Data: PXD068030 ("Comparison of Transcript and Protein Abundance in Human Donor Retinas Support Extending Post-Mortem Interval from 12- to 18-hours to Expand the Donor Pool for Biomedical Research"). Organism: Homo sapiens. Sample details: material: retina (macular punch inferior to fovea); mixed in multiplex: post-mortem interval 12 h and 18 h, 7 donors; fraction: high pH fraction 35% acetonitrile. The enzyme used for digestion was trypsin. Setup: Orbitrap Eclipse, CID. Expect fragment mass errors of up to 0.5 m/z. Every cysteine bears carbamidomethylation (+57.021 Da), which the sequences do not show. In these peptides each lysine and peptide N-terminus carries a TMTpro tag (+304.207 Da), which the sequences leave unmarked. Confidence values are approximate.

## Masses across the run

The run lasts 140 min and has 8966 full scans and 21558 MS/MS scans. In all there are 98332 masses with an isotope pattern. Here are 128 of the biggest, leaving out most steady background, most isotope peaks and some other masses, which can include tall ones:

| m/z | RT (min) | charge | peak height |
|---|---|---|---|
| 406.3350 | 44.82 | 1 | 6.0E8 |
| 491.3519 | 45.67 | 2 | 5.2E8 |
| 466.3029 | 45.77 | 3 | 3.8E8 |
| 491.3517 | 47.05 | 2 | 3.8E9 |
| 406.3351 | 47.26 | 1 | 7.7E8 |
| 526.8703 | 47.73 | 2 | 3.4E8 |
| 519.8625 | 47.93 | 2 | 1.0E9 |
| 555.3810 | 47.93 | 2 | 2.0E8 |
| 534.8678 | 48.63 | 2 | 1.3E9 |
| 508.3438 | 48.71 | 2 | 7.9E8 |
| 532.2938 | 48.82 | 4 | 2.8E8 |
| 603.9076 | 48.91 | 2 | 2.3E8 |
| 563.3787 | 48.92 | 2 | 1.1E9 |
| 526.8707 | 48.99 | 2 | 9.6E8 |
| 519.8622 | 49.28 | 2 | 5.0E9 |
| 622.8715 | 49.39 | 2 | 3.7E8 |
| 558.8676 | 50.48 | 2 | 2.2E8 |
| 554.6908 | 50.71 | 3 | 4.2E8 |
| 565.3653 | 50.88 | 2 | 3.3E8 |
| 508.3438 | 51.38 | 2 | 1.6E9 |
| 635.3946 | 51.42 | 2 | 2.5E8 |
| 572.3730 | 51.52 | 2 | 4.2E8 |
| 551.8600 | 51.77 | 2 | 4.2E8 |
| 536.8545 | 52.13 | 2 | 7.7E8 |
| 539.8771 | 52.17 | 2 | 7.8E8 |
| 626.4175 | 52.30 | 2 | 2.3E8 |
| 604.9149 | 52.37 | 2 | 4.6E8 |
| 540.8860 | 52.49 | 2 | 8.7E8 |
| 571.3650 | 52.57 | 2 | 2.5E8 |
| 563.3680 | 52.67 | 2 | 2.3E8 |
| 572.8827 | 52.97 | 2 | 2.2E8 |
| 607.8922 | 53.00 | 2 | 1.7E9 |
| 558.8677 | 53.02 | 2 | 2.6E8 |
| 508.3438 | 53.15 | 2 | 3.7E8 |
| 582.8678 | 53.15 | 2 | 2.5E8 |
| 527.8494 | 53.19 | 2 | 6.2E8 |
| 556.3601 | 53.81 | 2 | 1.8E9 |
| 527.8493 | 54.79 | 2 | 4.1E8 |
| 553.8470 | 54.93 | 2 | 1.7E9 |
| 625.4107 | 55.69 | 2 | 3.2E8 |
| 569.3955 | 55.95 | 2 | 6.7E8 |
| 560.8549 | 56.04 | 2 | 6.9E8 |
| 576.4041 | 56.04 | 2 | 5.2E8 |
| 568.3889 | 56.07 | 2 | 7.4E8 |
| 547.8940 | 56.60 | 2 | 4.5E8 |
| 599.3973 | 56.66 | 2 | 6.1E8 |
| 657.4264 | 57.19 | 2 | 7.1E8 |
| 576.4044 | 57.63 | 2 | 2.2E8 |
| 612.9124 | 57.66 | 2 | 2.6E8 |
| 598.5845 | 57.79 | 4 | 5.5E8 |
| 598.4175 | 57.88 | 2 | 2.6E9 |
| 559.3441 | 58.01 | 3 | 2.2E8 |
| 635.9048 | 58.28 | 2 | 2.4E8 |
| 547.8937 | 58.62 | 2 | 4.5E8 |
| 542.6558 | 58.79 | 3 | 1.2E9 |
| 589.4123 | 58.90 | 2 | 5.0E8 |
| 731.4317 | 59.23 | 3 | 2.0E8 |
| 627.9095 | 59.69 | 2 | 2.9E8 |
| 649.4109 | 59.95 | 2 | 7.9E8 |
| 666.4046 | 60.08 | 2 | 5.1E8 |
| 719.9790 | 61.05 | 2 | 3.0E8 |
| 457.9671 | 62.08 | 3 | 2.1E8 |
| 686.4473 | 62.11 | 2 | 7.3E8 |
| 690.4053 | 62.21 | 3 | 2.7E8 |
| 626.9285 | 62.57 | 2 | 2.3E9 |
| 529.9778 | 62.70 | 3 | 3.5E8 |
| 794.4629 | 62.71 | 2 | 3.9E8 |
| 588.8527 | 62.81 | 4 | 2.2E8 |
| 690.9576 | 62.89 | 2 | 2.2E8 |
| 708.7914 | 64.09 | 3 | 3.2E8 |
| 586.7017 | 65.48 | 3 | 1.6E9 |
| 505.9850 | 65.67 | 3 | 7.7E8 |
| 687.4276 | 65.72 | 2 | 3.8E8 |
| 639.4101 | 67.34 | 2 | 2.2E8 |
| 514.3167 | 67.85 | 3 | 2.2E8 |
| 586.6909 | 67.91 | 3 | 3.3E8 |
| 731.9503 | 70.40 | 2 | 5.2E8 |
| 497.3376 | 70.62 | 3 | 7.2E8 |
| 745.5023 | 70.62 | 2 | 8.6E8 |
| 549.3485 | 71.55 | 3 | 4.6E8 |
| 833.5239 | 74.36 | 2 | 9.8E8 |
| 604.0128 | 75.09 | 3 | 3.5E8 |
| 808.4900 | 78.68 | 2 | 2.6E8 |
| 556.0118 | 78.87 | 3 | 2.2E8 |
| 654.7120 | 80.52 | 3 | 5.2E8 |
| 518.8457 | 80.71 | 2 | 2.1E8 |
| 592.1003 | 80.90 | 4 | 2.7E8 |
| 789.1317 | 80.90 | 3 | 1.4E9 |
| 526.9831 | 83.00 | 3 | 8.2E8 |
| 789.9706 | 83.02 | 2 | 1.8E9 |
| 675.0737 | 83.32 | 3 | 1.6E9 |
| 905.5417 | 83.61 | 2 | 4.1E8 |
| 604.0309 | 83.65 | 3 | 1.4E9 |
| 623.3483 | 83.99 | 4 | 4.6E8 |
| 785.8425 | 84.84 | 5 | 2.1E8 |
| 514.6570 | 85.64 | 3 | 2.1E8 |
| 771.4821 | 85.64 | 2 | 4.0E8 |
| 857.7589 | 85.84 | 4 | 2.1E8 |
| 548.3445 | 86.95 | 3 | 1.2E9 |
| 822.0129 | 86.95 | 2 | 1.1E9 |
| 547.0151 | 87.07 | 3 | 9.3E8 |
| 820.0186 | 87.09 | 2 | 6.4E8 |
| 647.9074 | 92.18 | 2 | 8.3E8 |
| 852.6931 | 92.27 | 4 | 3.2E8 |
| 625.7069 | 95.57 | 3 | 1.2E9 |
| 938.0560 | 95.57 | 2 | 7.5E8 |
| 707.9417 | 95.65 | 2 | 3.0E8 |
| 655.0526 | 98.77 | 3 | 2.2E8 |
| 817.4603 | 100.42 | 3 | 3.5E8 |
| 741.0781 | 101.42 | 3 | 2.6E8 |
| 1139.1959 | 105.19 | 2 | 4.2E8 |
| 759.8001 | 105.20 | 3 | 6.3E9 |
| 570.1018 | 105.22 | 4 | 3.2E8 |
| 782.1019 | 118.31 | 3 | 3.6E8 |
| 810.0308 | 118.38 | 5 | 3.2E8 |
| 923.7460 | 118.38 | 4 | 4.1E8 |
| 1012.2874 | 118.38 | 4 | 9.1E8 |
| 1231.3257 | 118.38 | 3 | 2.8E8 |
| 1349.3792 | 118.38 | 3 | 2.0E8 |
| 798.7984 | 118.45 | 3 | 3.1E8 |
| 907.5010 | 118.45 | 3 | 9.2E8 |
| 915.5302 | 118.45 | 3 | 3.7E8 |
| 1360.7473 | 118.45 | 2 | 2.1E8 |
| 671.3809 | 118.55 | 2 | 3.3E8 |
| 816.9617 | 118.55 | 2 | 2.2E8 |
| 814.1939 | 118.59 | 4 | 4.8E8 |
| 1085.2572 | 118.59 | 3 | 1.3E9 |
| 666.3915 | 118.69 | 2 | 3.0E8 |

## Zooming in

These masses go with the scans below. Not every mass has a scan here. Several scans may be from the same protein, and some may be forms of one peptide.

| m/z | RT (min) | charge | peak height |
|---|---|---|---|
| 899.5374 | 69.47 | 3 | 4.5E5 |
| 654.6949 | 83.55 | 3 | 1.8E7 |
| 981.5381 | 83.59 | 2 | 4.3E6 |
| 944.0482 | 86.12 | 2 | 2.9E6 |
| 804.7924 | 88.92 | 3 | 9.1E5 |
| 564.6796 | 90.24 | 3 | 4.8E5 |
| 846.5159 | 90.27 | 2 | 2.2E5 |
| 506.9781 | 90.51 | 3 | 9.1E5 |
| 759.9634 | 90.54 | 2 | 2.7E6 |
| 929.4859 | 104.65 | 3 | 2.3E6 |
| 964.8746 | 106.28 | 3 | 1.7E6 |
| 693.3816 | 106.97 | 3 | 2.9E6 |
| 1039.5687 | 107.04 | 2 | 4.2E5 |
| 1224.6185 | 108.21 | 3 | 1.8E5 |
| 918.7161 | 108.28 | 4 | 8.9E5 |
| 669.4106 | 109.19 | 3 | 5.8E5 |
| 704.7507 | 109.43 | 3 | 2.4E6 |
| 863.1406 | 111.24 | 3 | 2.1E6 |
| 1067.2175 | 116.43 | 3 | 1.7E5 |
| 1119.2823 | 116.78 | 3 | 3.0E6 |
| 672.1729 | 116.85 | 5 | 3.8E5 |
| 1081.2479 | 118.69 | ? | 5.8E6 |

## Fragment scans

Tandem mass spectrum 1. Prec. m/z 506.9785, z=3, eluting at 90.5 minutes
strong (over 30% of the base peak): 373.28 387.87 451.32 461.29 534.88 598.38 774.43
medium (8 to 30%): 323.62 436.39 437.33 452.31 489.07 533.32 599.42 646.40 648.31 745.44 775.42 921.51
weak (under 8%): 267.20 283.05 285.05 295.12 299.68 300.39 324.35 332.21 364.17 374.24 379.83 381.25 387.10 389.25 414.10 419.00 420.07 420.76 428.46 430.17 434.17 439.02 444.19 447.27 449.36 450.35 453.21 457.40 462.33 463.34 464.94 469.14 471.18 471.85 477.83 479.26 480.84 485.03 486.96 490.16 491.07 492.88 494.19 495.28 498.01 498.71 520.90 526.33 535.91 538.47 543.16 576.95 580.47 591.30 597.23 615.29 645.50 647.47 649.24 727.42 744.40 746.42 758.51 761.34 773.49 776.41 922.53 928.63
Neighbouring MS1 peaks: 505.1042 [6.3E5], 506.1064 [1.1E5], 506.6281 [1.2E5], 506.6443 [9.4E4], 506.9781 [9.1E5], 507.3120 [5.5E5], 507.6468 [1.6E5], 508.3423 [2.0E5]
Peptide candidates: {"DLLQFFK": 0.99}
Peak assignments:
- y2^2, 299.68
- y3^2, 373.28
- b4^2, 387.87
- y4^2, 437.33
- y1, 451.32
- y1+i, 452.31
- b5^2, 461.29
- b2, 533.32
- b6^2, 534.88
- y2, 598.38
- y2+i, 599.42
- b3, 646.40
- b3+i, 647.47
- y3, 745.44
- y3+i, 746.42
- b4, 774.43
- b4+i, 775.42
- b5, 921.51
- b5+i, 922.53

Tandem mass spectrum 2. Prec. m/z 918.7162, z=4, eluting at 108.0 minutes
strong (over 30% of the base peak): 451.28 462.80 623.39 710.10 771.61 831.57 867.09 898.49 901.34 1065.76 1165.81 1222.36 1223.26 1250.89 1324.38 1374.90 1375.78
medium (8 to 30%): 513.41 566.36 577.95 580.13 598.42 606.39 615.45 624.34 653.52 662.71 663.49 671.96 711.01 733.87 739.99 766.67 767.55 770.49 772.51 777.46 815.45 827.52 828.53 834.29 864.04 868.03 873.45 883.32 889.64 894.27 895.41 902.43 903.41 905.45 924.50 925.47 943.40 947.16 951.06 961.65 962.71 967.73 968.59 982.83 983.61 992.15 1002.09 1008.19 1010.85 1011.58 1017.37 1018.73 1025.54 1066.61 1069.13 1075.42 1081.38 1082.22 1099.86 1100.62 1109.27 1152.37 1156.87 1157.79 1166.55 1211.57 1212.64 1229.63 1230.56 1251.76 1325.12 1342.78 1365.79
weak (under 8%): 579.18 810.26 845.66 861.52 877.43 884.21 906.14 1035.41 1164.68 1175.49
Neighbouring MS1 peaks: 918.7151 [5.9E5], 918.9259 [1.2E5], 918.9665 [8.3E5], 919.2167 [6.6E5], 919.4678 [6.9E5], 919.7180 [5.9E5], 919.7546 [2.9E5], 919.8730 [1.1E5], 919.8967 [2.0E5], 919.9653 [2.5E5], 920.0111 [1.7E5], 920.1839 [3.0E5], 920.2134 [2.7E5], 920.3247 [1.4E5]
Peptide candidates: {"GVFHGIENFINEASYM(+15.99)SILGM(+15.99)TPGFGDK": 0.99}
Peak assignments:
- y1, 451.28
- y6^2, 462.80
- y2, 566.36
- y3, 623.39
- y3+i, 624.34
- b9^2, 653.52
- b10^2, 710.10
- y4, 770.49
- y5, 827.52
- y5+i, 828.53
- b12^2, 831.57
- y13^2, 845.66
- b13^2, 867.09
- y6, 924.50
- b15^2, 992.15
- y7, 1025.54
- b16^2, 1065.76
- b17^2, 1109.27
- b18^2, 1165.81
- y9-H2O, 1211.57
- y9-H2O+i, 1212.64
- b19^2, 1222.36
- y9, 1229.63
- y9+i, 1230.56
- b20^2, 1250.89
- b21^2, 1324.38
- y10, 1342.78
- b22^2, 1374.90

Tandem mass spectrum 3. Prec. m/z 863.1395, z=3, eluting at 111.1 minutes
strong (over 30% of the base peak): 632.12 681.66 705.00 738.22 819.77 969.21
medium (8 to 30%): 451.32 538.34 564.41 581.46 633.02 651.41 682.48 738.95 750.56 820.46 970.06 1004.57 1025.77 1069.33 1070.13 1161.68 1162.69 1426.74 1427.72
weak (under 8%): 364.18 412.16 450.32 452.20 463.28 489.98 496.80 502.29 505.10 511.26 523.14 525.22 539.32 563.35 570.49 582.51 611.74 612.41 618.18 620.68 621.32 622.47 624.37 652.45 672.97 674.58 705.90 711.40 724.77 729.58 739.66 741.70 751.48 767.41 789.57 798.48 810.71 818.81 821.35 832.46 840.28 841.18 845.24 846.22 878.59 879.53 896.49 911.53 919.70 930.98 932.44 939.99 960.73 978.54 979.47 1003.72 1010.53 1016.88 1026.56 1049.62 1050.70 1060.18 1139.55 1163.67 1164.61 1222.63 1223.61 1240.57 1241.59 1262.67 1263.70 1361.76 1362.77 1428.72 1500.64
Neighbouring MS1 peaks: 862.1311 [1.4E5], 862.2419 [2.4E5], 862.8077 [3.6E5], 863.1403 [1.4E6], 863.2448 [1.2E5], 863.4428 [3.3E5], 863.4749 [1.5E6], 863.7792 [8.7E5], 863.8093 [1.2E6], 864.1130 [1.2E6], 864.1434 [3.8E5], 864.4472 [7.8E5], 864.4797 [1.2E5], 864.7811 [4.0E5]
Peptide candidates: {"N(+0.98)SLFGSVETWPWQVLSK": 0.85}
Peak assignments:
- y1, 451.32
- y1+i, 452.20
- y2, 538.34
- y2+i, 539.32
- y7^2, 581.46
- y3, 651.41
- y3+i, 652.45
- y8^2, 674.58
- b10-H2O^2, 705.00
- y4, 750.56
- y4+i, 751.48
- b4, 767.41
- y10^2, 789.57
- y5, 878.59
- b14^2, 969.21
- b7, 1010.53
- b15^2, 1025.77
- b16^2, 1069.33
- b8, 1139.55
- y7, 1161.68
- y7+i, 1162.69
- b9-H2O, 1222.63
- b9, 1240.57
- b9+i, 1241.59
- b10, 1426.74
- b10+i, 1427.72

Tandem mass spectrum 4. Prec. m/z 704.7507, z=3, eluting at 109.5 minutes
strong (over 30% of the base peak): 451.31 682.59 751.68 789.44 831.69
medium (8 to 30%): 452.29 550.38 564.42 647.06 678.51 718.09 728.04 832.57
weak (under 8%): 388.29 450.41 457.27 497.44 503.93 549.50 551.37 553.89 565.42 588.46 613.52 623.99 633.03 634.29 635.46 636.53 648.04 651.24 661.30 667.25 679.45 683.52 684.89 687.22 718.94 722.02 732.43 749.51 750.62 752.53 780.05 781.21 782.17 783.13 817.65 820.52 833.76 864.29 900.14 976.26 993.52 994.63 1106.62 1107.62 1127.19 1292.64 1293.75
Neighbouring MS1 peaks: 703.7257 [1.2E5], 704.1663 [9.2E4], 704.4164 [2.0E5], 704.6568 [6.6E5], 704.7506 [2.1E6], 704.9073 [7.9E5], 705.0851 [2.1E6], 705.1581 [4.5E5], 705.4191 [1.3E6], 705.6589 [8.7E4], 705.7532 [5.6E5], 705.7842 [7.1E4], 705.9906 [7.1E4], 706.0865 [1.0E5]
Peptide candidates: {"LGLFEELWAAQVK": 0.99}
Peak assignments:
- y1, 451.31
- y1+i, 452.29
- y2, 550.38
- y2+i, 551.37
- b7^2, 553.89
- b8^2, 647.06
- y3, 678.51
- y3+i, 679.45
- b9^2, 682.59
- b10^2, 718.09
- y4, 749.51
- y4+i, 750.62
- b11^2, 782.17
- y5, 820.52
- b12^2, 831.69
- b6, 993.52
- b6+i, 994.63
- b7, 1106.62
- b7+i, 1107.62

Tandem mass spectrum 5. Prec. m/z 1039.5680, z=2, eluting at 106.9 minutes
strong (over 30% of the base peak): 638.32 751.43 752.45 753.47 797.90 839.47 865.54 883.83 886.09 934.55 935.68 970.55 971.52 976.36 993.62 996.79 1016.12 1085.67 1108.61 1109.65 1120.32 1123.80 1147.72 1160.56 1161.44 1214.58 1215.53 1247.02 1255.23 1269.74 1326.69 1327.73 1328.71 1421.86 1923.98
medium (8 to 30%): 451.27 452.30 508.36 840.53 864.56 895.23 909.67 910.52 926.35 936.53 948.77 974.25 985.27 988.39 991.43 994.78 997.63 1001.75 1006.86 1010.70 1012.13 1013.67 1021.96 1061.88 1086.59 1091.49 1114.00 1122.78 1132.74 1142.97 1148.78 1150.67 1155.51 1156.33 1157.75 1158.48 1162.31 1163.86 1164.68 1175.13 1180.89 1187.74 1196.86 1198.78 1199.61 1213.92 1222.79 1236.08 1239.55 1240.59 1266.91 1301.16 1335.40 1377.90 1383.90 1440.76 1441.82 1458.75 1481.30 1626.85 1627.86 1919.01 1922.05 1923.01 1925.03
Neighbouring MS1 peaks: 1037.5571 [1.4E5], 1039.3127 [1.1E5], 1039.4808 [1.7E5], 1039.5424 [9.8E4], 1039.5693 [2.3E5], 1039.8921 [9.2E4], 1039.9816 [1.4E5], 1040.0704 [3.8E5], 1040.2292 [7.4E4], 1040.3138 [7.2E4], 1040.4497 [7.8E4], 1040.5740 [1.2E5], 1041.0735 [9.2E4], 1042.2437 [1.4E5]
Peptide candidates: {"FWIIEDMSPFGK": 0.99}
Peak assignments:
- y1, 451.27
- b1, 452.30
- y2, 508.36
- b2, 638.32
- b3, 751.43
- y4, 752.45
- y4+i, 753.47
- y5, 839.47
- y5+i, 840.53
- b4, 864.56
- y6, 970.55
- b5, 993.62
- b5+i, 994.78
- y7, 1085.67
- y7+i, 1086.59
- b6, 1108.61
- b6+i, 1109.65
- y8, 1214.58
- b7, 1239.55
- b7+i, 1240.59
- b8, 1326.69
- y9, 1327.73
- y9+i, 1328.71
- y10, 1440.76
- y11, 1626.85
- b11, 1627.86

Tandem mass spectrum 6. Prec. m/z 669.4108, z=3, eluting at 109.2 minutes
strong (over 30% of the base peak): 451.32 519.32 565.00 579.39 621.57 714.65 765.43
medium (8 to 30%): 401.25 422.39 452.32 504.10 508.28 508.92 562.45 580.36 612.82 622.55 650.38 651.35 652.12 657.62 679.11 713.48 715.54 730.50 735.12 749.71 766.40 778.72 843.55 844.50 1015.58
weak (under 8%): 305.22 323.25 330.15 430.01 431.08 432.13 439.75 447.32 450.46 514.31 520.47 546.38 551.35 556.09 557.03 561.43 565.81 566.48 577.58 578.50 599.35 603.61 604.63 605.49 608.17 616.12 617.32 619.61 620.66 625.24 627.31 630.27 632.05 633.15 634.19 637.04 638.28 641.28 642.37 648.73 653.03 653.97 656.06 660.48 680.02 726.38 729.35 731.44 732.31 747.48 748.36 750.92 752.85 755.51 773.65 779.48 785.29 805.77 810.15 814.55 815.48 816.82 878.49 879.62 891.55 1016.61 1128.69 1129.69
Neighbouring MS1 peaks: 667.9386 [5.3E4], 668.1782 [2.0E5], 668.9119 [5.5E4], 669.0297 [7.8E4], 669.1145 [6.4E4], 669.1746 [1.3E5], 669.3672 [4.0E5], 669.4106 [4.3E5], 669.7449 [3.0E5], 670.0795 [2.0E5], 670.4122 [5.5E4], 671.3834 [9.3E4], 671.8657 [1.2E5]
Peptide candidates: {"LQALLGDLLDAQK": 0.99}
Peak assignments:
- b5^2, 422.39
- y1, 451.32
- y1+i, 452.32
- b7^2, 508.28
- b2, 546.38
- b8^2, 565.00
- y2, 579.39
- y2+i, 580.36
- b3-H2O, 599.35
- b9^2, 621.57
- y3, 650.38
- b10^2, 679.11
- b4-NH3, 713.48
- b11^2, 714.65
- b4, 730.50
- b4+i, 731.44
- y4, 765.43
- y4+i, 766.40
- b12^2, 778.72
- b5, 843.55
- b5+i, 844.50
- y5, 878.49
- y5+i, 879.62
- b7, 1015.58
- b7+i, 1016.61
- b8, 1128.69
- b8+i, 1129.69

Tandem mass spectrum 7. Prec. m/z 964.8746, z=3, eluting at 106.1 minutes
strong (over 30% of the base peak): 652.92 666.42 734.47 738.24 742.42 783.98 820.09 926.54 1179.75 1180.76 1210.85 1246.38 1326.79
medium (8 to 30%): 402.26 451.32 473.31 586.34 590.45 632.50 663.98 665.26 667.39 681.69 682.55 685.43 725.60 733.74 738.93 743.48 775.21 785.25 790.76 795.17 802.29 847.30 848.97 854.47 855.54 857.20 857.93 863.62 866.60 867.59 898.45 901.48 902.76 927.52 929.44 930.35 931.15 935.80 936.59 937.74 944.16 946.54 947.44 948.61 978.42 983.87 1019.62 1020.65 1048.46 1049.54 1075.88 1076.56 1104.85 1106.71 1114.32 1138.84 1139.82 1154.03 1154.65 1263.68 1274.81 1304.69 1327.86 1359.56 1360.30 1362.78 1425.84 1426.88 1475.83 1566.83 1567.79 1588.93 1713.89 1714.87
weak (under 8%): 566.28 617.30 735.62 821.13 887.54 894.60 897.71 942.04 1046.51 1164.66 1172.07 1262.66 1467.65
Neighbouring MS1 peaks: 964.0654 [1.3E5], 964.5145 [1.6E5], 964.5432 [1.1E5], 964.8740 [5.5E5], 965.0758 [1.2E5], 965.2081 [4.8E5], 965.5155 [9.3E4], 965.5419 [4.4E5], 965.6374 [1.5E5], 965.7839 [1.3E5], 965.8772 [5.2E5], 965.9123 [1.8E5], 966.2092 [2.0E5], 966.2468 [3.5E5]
Peptide candidates: {"TFIPGQGNNAYVFPGVALGVIAGGIR": 0.99}
Peak assignments:
- y4, 402.26
- y5, 473.31
- y6, 586.34
- y13^2, 590.45
- b9^2, 617.30
- b10^2, 652.92
- y14^2, 663.98
- b3, 666.42
- y7, 685.43
- b11^2, 734.47
- y8, 742.42
- y8+i, 743.48
- b12^2, 783.98
- y16^2, 795.17
- y9, 855.54
- b13^2, 857.93
- y18^2, 887.54
- y10, 926.54
- y10+i, 927.52
- b17^2, 1019.62
- b18^2, 1076.56
- b19^2, 1104.85
- y23^2, 1114.32
- b20^2, 1154.03
- y13, 1179.75
- y13+i, 1180.76
- b21^2, 1210.85
- b22^2, 1246.38
- b23^2, 1274.81
- b10, 1304.69
- y14, 1326.79
- y14+i, 1327.86
- y15, 1425.84
- y15+i, 1426.88
- b11, 1467.65
- b12, 1566.83
- b12+i, 1567.79
- y16, 1588.93
- b13, 1713.89
- b13+i, 1714.87

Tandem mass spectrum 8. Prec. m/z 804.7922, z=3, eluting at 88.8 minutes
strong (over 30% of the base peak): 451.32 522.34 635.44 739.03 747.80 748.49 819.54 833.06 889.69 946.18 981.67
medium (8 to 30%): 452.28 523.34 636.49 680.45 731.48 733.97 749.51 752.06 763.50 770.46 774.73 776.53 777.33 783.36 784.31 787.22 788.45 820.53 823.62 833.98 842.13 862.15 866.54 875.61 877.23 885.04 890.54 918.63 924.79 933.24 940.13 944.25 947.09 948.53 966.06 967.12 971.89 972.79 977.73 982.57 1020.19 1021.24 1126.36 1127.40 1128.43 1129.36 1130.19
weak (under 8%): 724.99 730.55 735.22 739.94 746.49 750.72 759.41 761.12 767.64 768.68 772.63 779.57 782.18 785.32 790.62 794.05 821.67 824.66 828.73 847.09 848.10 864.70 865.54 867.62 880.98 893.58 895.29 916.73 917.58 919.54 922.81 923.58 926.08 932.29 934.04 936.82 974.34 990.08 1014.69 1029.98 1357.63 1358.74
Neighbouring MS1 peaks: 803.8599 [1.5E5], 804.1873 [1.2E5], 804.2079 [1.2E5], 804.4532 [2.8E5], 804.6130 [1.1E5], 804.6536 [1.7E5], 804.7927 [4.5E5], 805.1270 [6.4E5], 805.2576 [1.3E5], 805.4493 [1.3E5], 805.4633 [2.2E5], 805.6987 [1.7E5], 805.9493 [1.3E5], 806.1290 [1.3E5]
Peptide candidates: {"YVIWSADMSHVALLAK": 0.99}
Peak assignments:
- y1, 451.32
- y1+i, 452.28
- y2, 522.34
- y2+i, 523.34
- y3, 635.44
- y3+i, 636.49
- b3, 680.45
- y4-NH3, 731.48
- b10-H2O^2, 739.03
- b10^2, 747.80
- y4, 748.49
- y4+i, 749.51
- b11-H2O^2, 788.45
- y5, 819.54
- y5+i, 820.53
- b12^2, 833.06
- b4, 866.54
- b13^2, 889.69
- y6, 918.63
- y6+i, 919.54
- b14^2, 946.18
- b15^2, 981.67
- b9, 1357.63
- b9+i, 1358.74

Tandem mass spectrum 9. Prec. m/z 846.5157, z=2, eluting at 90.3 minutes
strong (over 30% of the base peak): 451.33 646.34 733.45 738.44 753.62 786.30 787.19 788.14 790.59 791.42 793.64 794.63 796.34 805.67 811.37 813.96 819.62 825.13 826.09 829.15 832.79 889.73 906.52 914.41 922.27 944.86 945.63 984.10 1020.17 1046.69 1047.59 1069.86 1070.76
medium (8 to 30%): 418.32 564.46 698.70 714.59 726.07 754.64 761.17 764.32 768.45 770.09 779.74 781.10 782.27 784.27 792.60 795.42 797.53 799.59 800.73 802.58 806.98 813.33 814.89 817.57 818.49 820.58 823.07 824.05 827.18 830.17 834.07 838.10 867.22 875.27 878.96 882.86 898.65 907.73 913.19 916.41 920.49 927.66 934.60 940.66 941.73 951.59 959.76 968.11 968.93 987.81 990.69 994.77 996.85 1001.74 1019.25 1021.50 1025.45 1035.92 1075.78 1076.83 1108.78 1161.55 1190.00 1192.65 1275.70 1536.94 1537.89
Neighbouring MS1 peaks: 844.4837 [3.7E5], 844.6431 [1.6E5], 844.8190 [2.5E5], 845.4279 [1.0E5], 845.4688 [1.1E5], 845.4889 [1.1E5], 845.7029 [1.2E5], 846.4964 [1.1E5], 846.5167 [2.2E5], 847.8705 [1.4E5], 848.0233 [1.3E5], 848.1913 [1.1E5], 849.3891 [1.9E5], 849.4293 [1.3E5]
Peptide candidates: {"IIDFIYTAK": 0.90}
Peak assignments:
- b1, 418.32
- y1, 451.33
- b3, 646.34
- y4-H2O, 768.45
- y4, 786.30
- b4, 793.64
- b5, 906.52
- y6, 1046.69
- y6+i, 1047.59
- y7, 1161.55

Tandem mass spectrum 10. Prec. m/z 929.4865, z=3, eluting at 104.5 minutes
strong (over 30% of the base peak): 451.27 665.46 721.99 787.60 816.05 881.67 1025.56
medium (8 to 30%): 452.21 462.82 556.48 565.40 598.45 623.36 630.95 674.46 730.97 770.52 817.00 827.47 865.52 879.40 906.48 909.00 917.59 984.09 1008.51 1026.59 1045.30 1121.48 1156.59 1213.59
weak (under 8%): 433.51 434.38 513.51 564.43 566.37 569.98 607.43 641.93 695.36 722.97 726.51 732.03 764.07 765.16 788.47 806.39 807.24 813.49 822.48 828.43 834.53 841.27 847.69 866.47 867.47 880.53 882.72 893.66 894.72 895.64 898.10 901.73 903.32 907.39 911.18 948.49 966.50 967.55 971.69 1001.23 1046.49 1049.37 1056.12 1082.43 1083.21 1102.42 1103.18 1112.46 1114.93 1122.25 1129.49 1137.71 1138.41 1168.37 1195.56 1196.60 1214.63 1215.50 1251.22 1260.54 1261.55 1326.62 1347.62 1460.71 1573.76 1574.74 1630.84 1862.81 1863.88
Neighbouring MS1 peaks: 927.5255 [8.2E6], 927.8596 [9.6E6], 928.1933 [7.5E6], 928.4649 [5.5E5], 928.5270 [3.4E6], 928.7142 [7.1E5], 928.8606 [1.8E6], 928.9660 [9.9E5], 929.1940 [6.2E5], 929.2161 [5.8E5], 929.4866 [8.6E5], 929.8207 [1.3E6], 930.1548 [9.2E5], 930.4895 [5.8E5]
Compared with scan 2, this peptide measures about 885.40 Da lighter. Recurring here: that scan's y1, y3, y4, y5, y6^2 and y7. Moved by the same mass, divided by the ion's charge: scan 2's b21^2 to 881.67 (b13^2 here).
Peptide candidates: {"FINEASYMSILGMTPGFGDK": 0.99}
Peak assignments:
- y1, 451.27
- y6^2, 462.82
- b2, 565.40
- y3, 623.36
- b8^2, 630.95
- b9^2, 674.46
- b10-H2O^2, 721.99
- b10^2, 730.97
- y12^2, 764.07
- y4, 770.52
- b11^2, 787.60
- b12^2, 816.05
- y5, 827.47
- y5+i, 828.43
- b5, 879.40
- b5+i, 880.53
- b13^2, 881.67
- y6-H2O, 906.48
- y6-H2O+i, 907.39
- y14^2, 911.18
- b6-H2O, 948.49
- b6, 966.50
- b6+i, 967.55
- y7-NH3, 1008.51
- y7, 1025.56
- y7+i, 1026.59
- b7, 1129.49
- y8, 1156.59
- y9-H2O, 1195.56
- y9, 1213.59
- y9+i, 1214.63
- b8, 1260.54
- b8+i, 1261.55
- y10, 1326.62
- b9, 1347.62
- b10, 1460.71
- b11, 1573.76
- b11+i, 1574.74
- b12, 1630.84

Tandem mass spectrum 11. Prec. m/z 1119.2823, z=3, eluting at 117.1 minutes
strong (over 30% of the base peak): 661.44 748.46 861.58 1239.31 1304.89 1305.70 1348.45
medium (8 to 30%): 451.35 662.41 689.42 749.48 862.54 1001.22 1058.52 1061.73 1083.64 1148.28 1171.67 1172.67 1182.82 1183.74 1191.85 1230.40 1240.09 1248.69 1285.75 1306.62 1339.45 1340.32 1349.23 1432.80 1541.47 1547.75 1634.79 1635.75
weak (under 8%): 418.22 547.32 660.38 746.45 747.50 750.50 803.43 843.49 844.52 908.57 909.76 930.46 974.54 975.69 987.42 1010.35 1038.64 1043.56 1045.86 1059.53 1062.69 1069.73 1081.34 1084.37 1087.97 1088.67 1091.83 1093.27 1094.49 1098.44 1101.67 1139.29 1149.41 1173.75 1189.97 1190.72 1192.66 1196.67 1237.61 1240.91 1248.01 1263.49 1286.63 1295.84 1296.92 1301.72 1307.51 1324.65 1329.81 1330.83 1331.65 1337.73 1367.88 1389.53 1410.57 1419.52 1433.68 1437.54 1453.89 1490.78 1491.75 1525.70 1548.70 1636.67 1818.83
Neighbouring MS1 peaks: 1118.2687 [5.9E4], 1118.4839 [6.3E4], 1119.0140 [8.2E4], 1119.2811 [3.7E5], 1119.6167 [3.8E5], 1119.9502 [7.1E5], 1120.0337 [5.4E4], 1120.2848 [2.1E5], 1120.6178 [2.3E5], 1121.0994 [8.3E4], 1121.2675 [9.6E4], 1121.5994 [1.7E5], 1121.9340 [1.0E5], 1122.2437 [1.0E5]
Peptide candidates: {"LEAAGGPSALNFDSPSSLFESLISPIK": 0.99}
Peak assignments:
- b1, 418.22
- y1, 451.35
- b2, 547.32
- y3, 661.44
- y3+i, 662.41
- b4, 689.42
- b5, 746.45
- y4, 748.46
- y4+i, 749.48
- b6, 803.43
- y5, 861.58
- y5+i, 862.54
- b18-H2O^2, 1001.22
- b9, 1058.52
- b9+i, 1059.53
- y7, 1061.73
- y7+i, 1062.69
- b19^2, 1083.64
- y17^2, 1093.27
- b20^2, 1148.28
- b10, 1171.67
- b10+i, 1172.67
- b21-H2O^2, 1182.82
- y8, 1190.72
- b21^2, 1191.85
- b22-H2O^2, 1239.31
- b11, 1285.75
- b11+i, 1286.63
- b23^2, 1304.89
- y9, 1337.73
- b24-H2O^2, 1339.45
- b24^2, 1348.45
- b12, 1432.80
- b12+i, 1433.68
- b13, 1547.75
- b13+i, 1548.70
- b14, 1634.79
- b14+i, 1635.75
- b16, 1818.83

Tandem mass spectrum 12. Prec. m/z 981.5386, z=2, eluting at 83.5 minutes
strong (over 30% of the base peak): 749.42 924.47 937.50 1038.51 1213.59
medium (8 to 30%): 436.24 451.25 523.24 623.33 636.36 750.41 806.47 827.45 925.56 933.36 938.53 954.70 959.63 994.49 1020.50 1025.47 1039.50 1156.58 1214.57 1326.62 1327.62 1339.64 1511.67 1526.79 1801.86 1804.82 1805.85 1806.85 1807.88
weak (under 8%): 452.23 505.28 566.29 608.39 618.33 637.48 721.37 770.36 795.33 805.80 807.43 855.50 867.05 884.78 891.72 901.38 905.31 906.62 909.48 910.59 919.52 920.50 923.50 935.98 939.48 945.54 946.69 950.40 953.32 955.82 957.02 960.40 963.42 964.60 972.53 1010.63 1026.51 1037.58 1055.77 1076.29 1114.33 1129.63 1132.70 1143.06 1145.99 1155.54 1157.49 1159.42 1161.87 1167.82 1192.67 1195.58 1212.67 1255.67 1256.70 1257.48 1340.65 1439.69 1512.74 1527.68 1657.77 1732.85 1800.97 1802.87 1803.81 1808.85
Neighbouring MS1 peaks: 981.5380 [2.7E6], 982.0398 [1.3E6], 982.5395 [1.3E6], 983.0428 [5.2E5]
Compared with scan 10, the neutral mass is about 824.38 Da lighter. Shared peaks include that scan's y1, y3, y4, y5, y7, y8, y9 and y10. Moved by the same mass: that scan's b8 to 436.24 (b1 here), b9 to 523.24 (b2 here), b10 to 636.36 (b3 here), b11 to 749.42 (b4 here), b12 to 806.47 (b5 here).
Peptide candidates: {"MSILGMTPGFGDK": 0.99}
Peak assignments:
- b1, 436.24
- y1, 451.25
- y1+i, 452.23
- b2-H2O, 505.28
- b2, 523.24
- y2, 566.29
- a3, 608.39
- b3-H2O, 618.33
- y3, 623.33
- b3, 636.36
- b3+i, 637.48
- a4, 721.37
- b4, 749.42
- b4+i, 750.41
- y4, 770.36
- b5, 806.47
- b5+i, 807.43
- y5, 827.45
- a6, 909.48
- b6-H2O, 919.52
- y6, 924.47
- y6+i, 925.56
- b6, 937.50
- b6+i, 938.53
- prec-H2O^2, 972.53
- b7-H2O, 1020.50
- y7, 1025.47
- y7+i, 1026.51
- b7, 1038.51
- b7+i, 1039.50
- y8, 1156.58
- y8+i, 1157.49
- b9, 1192.67
- y9-H2O, 1195.58
- y9, 1213.59
- y9+i, 1214.57
- y10, 1326.62
- y10+i, 1327.62
- b10, 1339.64
- b10+i, 1340.65
- y11, 1439.69
- b12, 1511.67
- b12+i, 1512.74
- y12, 1526.79
- y12+i, 1527.68

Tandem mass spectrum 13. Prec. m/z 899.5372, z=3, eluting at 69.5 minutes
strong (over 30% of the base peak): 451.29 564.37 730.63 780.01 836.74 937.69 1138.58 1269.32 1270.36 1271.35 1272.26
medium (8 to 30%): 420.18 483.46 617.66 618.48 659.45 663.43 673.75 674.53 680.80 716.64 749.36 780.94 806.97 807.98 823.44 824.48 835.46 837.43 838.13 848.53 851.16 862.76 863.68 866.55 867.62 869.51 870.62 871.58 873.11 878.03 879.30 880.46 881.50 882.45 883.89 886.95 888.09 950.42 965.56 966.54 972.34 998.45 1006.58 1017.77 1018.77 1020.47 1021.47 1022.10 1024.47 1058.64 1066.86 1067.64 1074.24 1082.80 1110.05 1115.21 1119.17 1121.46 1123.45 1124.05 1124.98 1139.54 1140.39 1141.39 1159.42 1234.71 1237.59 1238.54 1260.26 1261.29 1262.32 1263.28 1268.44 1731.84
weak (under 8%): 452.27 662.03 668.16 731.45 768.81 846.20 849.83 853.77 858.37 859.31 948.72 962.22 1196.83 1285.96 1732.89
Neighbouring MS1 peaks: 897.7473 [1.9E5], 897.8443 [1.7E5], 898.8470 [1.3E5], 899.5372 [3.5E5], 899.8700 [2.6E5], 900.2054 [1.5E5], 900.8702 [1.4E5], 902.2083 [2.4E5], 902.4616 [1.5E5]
Peptide candidates: {"DIKPGNLLVNSNCVLK": 0.99}
Peak assignments:
- b1, 420.18
- y1, 451.29
- y1+i, 452.27
- b3^2, 483.46
- y2, 564.37
- y3, 663.43
- b8^2, 730.63
- b9^2, 780.01
- y4, 823.44
- y4+i, 824.48
- b10^2, 836.74
- y13^2, 866.55
- b11-H2O^2, 871.58
- b11^2, 880.46
- b12^2 or a3, 937.69
- b3-NH3, 948.72
- b3, 965.56
- b3+i, 966.54
- y6-H2O, 1006.58
- b13^2, 1017.77
- y6, 1024.47
- y14^2, 1082.80
- y7, 1138.58
- y7+i, 1139.54
- y8, 1237.59
- y8+i, 1238.54

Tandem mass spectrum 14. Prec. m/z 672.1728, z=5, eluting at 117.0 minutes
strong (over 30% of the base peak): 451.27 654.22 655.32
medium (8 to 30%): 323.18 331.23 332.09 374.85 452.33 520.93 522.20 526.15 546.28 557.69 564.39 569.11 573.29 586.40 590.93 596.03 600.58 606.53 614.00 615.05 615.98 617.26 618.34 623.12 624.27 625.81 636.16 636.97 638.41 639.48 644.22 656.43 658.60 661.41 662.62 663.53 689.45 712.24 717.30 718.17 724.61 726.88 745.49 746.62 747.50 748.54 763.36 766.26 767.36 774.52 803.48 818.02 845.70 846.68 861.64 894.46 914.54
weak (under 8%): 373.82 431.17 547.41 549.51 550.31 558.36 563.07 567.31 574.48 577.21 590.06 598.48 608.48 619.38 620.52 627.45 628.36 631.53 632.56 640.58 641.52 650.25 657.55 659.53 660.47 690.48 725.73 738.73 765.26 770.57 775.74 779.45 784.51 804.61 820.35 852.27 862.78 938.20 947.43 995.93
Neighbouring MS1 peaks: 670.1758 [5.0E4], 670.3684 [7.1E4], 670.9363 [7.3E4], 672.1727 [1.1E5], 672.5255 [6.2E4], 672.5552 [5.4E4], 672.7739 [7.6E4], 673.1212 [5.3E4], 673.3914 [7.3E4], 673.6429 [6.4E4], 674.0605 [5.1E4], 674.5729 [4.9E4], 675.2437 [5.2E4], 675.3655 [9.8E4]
Peptide candidates: {"LEAAGGPSALNFDSPSSLFESLISPIK selected as M+1": 0.90}
Peak assignments:
- y1, 451.27
- y1+i, 452.33
- y2, 564.39
- b3, 618.34
- y3, 661.41
- b4, 689.45
- b4+i, 690.48
- b5, 746.62
- b5+i, 747.50
- y4, 748.54
- b13^2, 774.52
- b6, 803.48
- b6+i, 804.61
- b14^2, 818.02
- y5 or y13^2, 861.64

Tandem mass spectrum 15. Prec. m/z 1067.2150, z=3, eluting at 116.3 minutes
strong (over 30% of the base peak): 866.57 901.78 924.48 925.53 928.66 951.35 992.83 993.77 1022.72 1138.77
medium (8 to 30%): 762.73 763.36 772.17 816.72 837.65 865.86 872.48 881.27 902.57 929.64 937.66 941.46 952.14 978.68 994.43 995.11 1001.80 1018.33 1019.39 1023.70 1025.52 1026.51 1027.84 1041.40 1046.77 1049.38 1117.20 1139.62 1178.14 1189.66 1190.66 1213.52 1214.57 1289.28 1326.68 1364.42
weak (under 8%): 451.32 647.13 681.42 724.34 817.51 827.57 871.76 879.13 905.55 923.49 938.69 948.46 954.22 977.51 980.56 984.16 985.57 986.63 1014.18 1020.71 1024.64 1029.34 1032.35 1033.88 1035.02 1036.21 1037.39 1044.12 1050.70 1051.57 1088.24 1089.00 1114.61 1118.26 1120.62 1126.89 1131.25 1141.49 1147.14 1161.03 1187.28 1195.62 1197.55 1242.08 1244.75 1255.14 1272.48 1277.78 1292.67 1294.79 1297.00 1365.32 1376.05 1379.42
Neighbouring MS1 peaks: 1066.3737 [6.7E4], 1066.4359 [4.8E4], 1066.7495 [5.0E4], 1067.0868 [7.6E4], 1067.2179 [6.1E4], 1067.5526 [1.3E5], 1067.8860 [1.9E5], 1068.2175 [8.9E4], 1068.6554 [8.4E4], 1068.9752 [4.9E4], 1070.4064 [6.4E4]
Relative to scan 10, the neutral mass is about 413.19 Da heavier. Shared peaks include that scan's y1, y5, y7, y9 and y10. Moved by the same mass, divided by the ion's charge: scan 10's b2 to 978.68 (b6 here), b5 to 1292.67 (b9 here), b8^2 to 837.65 (b12^2 here), b9^2 to 881.27 (b13^2 here), b10^2 to 937.66 (b14^2 here).
Peptide candidates: {"GIENFINEASYMSILGMTPGFGDK": 0.90}
Peak assignments:
- y1, 451.32
- y5, 827.57
- b12^2, 837.65
- b13^2, 881.27
- y6, 924.48
- y6+i, 925.53
- b14-H2O^2, 928.66
- b14^2, 937.66
- b6, 978.68
- b15^2, 994.43
- b16^2, 1022.72
- y7, 1025.52
- y7+i, 1026.51
- b18^2, 1138.77
- b19-H2O^2, 1178.14
- y9-H2O, 1195.62
- y9, 1213.52
- b21^2, 1289.28
- b9, 1292.67
- y10, 1326.68

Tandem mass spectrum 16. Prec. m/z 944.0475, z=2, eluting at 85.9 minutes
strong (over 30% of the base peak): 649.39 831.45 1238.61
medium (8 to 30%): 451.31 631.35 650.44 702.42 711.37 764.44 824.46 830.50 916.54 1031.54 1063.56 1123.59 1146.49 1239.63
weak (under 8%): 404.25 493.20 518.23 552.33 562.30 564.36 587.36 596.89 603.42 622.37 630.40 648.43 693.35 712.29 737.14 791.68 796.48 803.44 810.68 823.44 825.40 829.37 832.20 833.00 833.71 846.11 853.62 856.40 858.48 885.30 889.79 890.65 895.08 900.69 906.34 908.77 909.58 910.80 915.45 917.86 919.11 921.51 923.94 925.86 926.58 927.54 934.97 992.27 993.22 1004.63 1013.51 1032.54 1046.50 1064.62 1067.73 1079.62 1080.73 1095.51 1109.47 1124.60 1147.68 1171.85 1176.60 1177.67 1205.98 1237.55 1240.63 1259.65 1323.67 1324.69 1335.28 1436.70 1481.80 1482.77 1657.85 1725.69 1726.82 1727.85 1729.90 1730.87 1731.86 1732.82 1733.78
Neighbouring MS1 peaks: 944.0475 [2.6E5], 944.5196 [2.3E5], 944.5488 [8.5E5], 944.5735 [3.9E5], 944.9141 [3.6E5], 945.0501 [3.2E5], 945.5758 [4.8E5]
Peptide candidates: {"TSAFLLWDPTK": 0.99}
Peak assignments:
- y1, 451.31
- b2, 493.20
- y2, 552.33
- b3, 564.36
- y3-H2O, 631.35
- y3, 649.39
- y3+i, 650.44
- b4-H2O, 693.35
- b4, 711.37
- b4+i, 712.29
- y4, 764.44
- a5, 796.48
- b5, 824.46
- b5+i, 825.40
- a6, 909.58
- y6, 1063.56
- y6+i, 1064.62
- b7, 1123.59
- b7+i, 1124.60
- y7, 1176.60
- y7+i, 1177.67
- b8, 1238.61
- b8+i, 1239.63
- y8, 1323.67
- y8+i, 1324.69
- b10, 1436.70
- y10, 1481.80
- y10+i, 1482.77

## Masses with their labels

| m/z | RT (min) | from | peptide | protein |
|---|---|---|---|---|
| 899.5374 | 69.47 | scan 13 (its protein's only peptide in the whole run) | DIKPGNLLVNSNCVLK | NLK (rests on one peptide) |
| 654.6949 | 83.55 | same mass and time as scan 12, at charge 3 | MSILGMTPGFGDK | GLUD1 |
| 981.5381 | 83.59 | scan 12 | MSILGMTPGFGDK | GLUD1 |
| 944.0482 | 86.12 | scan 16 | TSAFLLWDPTK | BLVRB |
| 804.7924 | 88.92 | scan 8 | YVIWSADMSHVALLAK | COPA |
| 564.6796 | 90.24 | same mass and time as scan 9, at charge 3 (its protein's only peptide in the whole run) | IIDFIYTAK | KLHL9 (or a close relative) (rests on one peptide) |
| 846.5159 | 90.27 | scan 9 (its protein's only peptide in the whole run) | IIDFIYTAK | KLHL9 (or a close relative) (rests on one peptide) |
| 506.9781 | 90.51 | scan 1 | DLLQFFK | USP7 |
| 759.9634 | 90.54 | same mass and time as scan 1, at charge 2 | DLLQFFK | USP7 |
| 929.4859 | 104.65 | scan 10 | FINEASYMSILGMTPGFGDK | GLUD1 |
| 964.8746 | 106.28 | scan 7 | TFIPGQGNNAYVFPGVALGVIAGGIR | ME3 |
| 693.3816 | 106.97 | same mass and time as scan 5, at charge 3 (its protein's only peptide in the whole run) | FWIIEDMSPFGK | CASZ1 (rests on one peptide) |
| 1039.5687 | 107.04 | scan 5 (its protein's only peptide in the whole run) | FWIIEDMSPFGK | CASZ1 (rests on one peptide) |
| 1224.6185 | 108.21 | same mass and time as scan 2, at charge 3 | GVFHGIENFINEASYM(+15.99)SILGM(+15.99)TPGFGDK | GLUD1 |
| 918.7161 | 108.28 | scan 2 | GVFHGIENFINEASYM(+15.99)SILGM(+15.99)TPGFGDK | GLUD1 |
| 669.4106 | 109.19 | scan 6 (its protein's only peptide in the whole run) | LQALLGDLLDAQK | ABCA2 (rests on one peptide) |
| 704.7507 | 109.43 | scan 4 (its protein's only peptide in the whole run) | LGLFEELWAAQVK | TARS2 (rests on one peptide) |
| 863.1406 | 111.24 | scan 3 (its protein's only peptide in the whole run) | N(+0.98)SLFGSVETWPWQVLSK | HEBP1 (rests on one peptide) |
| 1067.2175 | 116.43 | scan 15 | GIENFINEASYMSILGMTPGFGDK | GLUD1 |
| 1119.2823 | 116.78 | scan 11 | LEAAGGPSALNFDSPSSLFESLISPIK | RIOX2 |
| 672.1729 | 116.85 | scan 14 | LEAAGGPSALNFDSPSSLFESLISPIK selected as M+1 | RIOX2 |
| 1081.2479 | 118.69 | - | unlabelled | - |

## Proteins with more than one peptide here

- Scans 2, 10, 12 and 15: 4 peptides of Glutamate dehydrogenase 1, mitochondrial (GLUD1, P00367). These scans cover residues 275-302 of its 558 residues.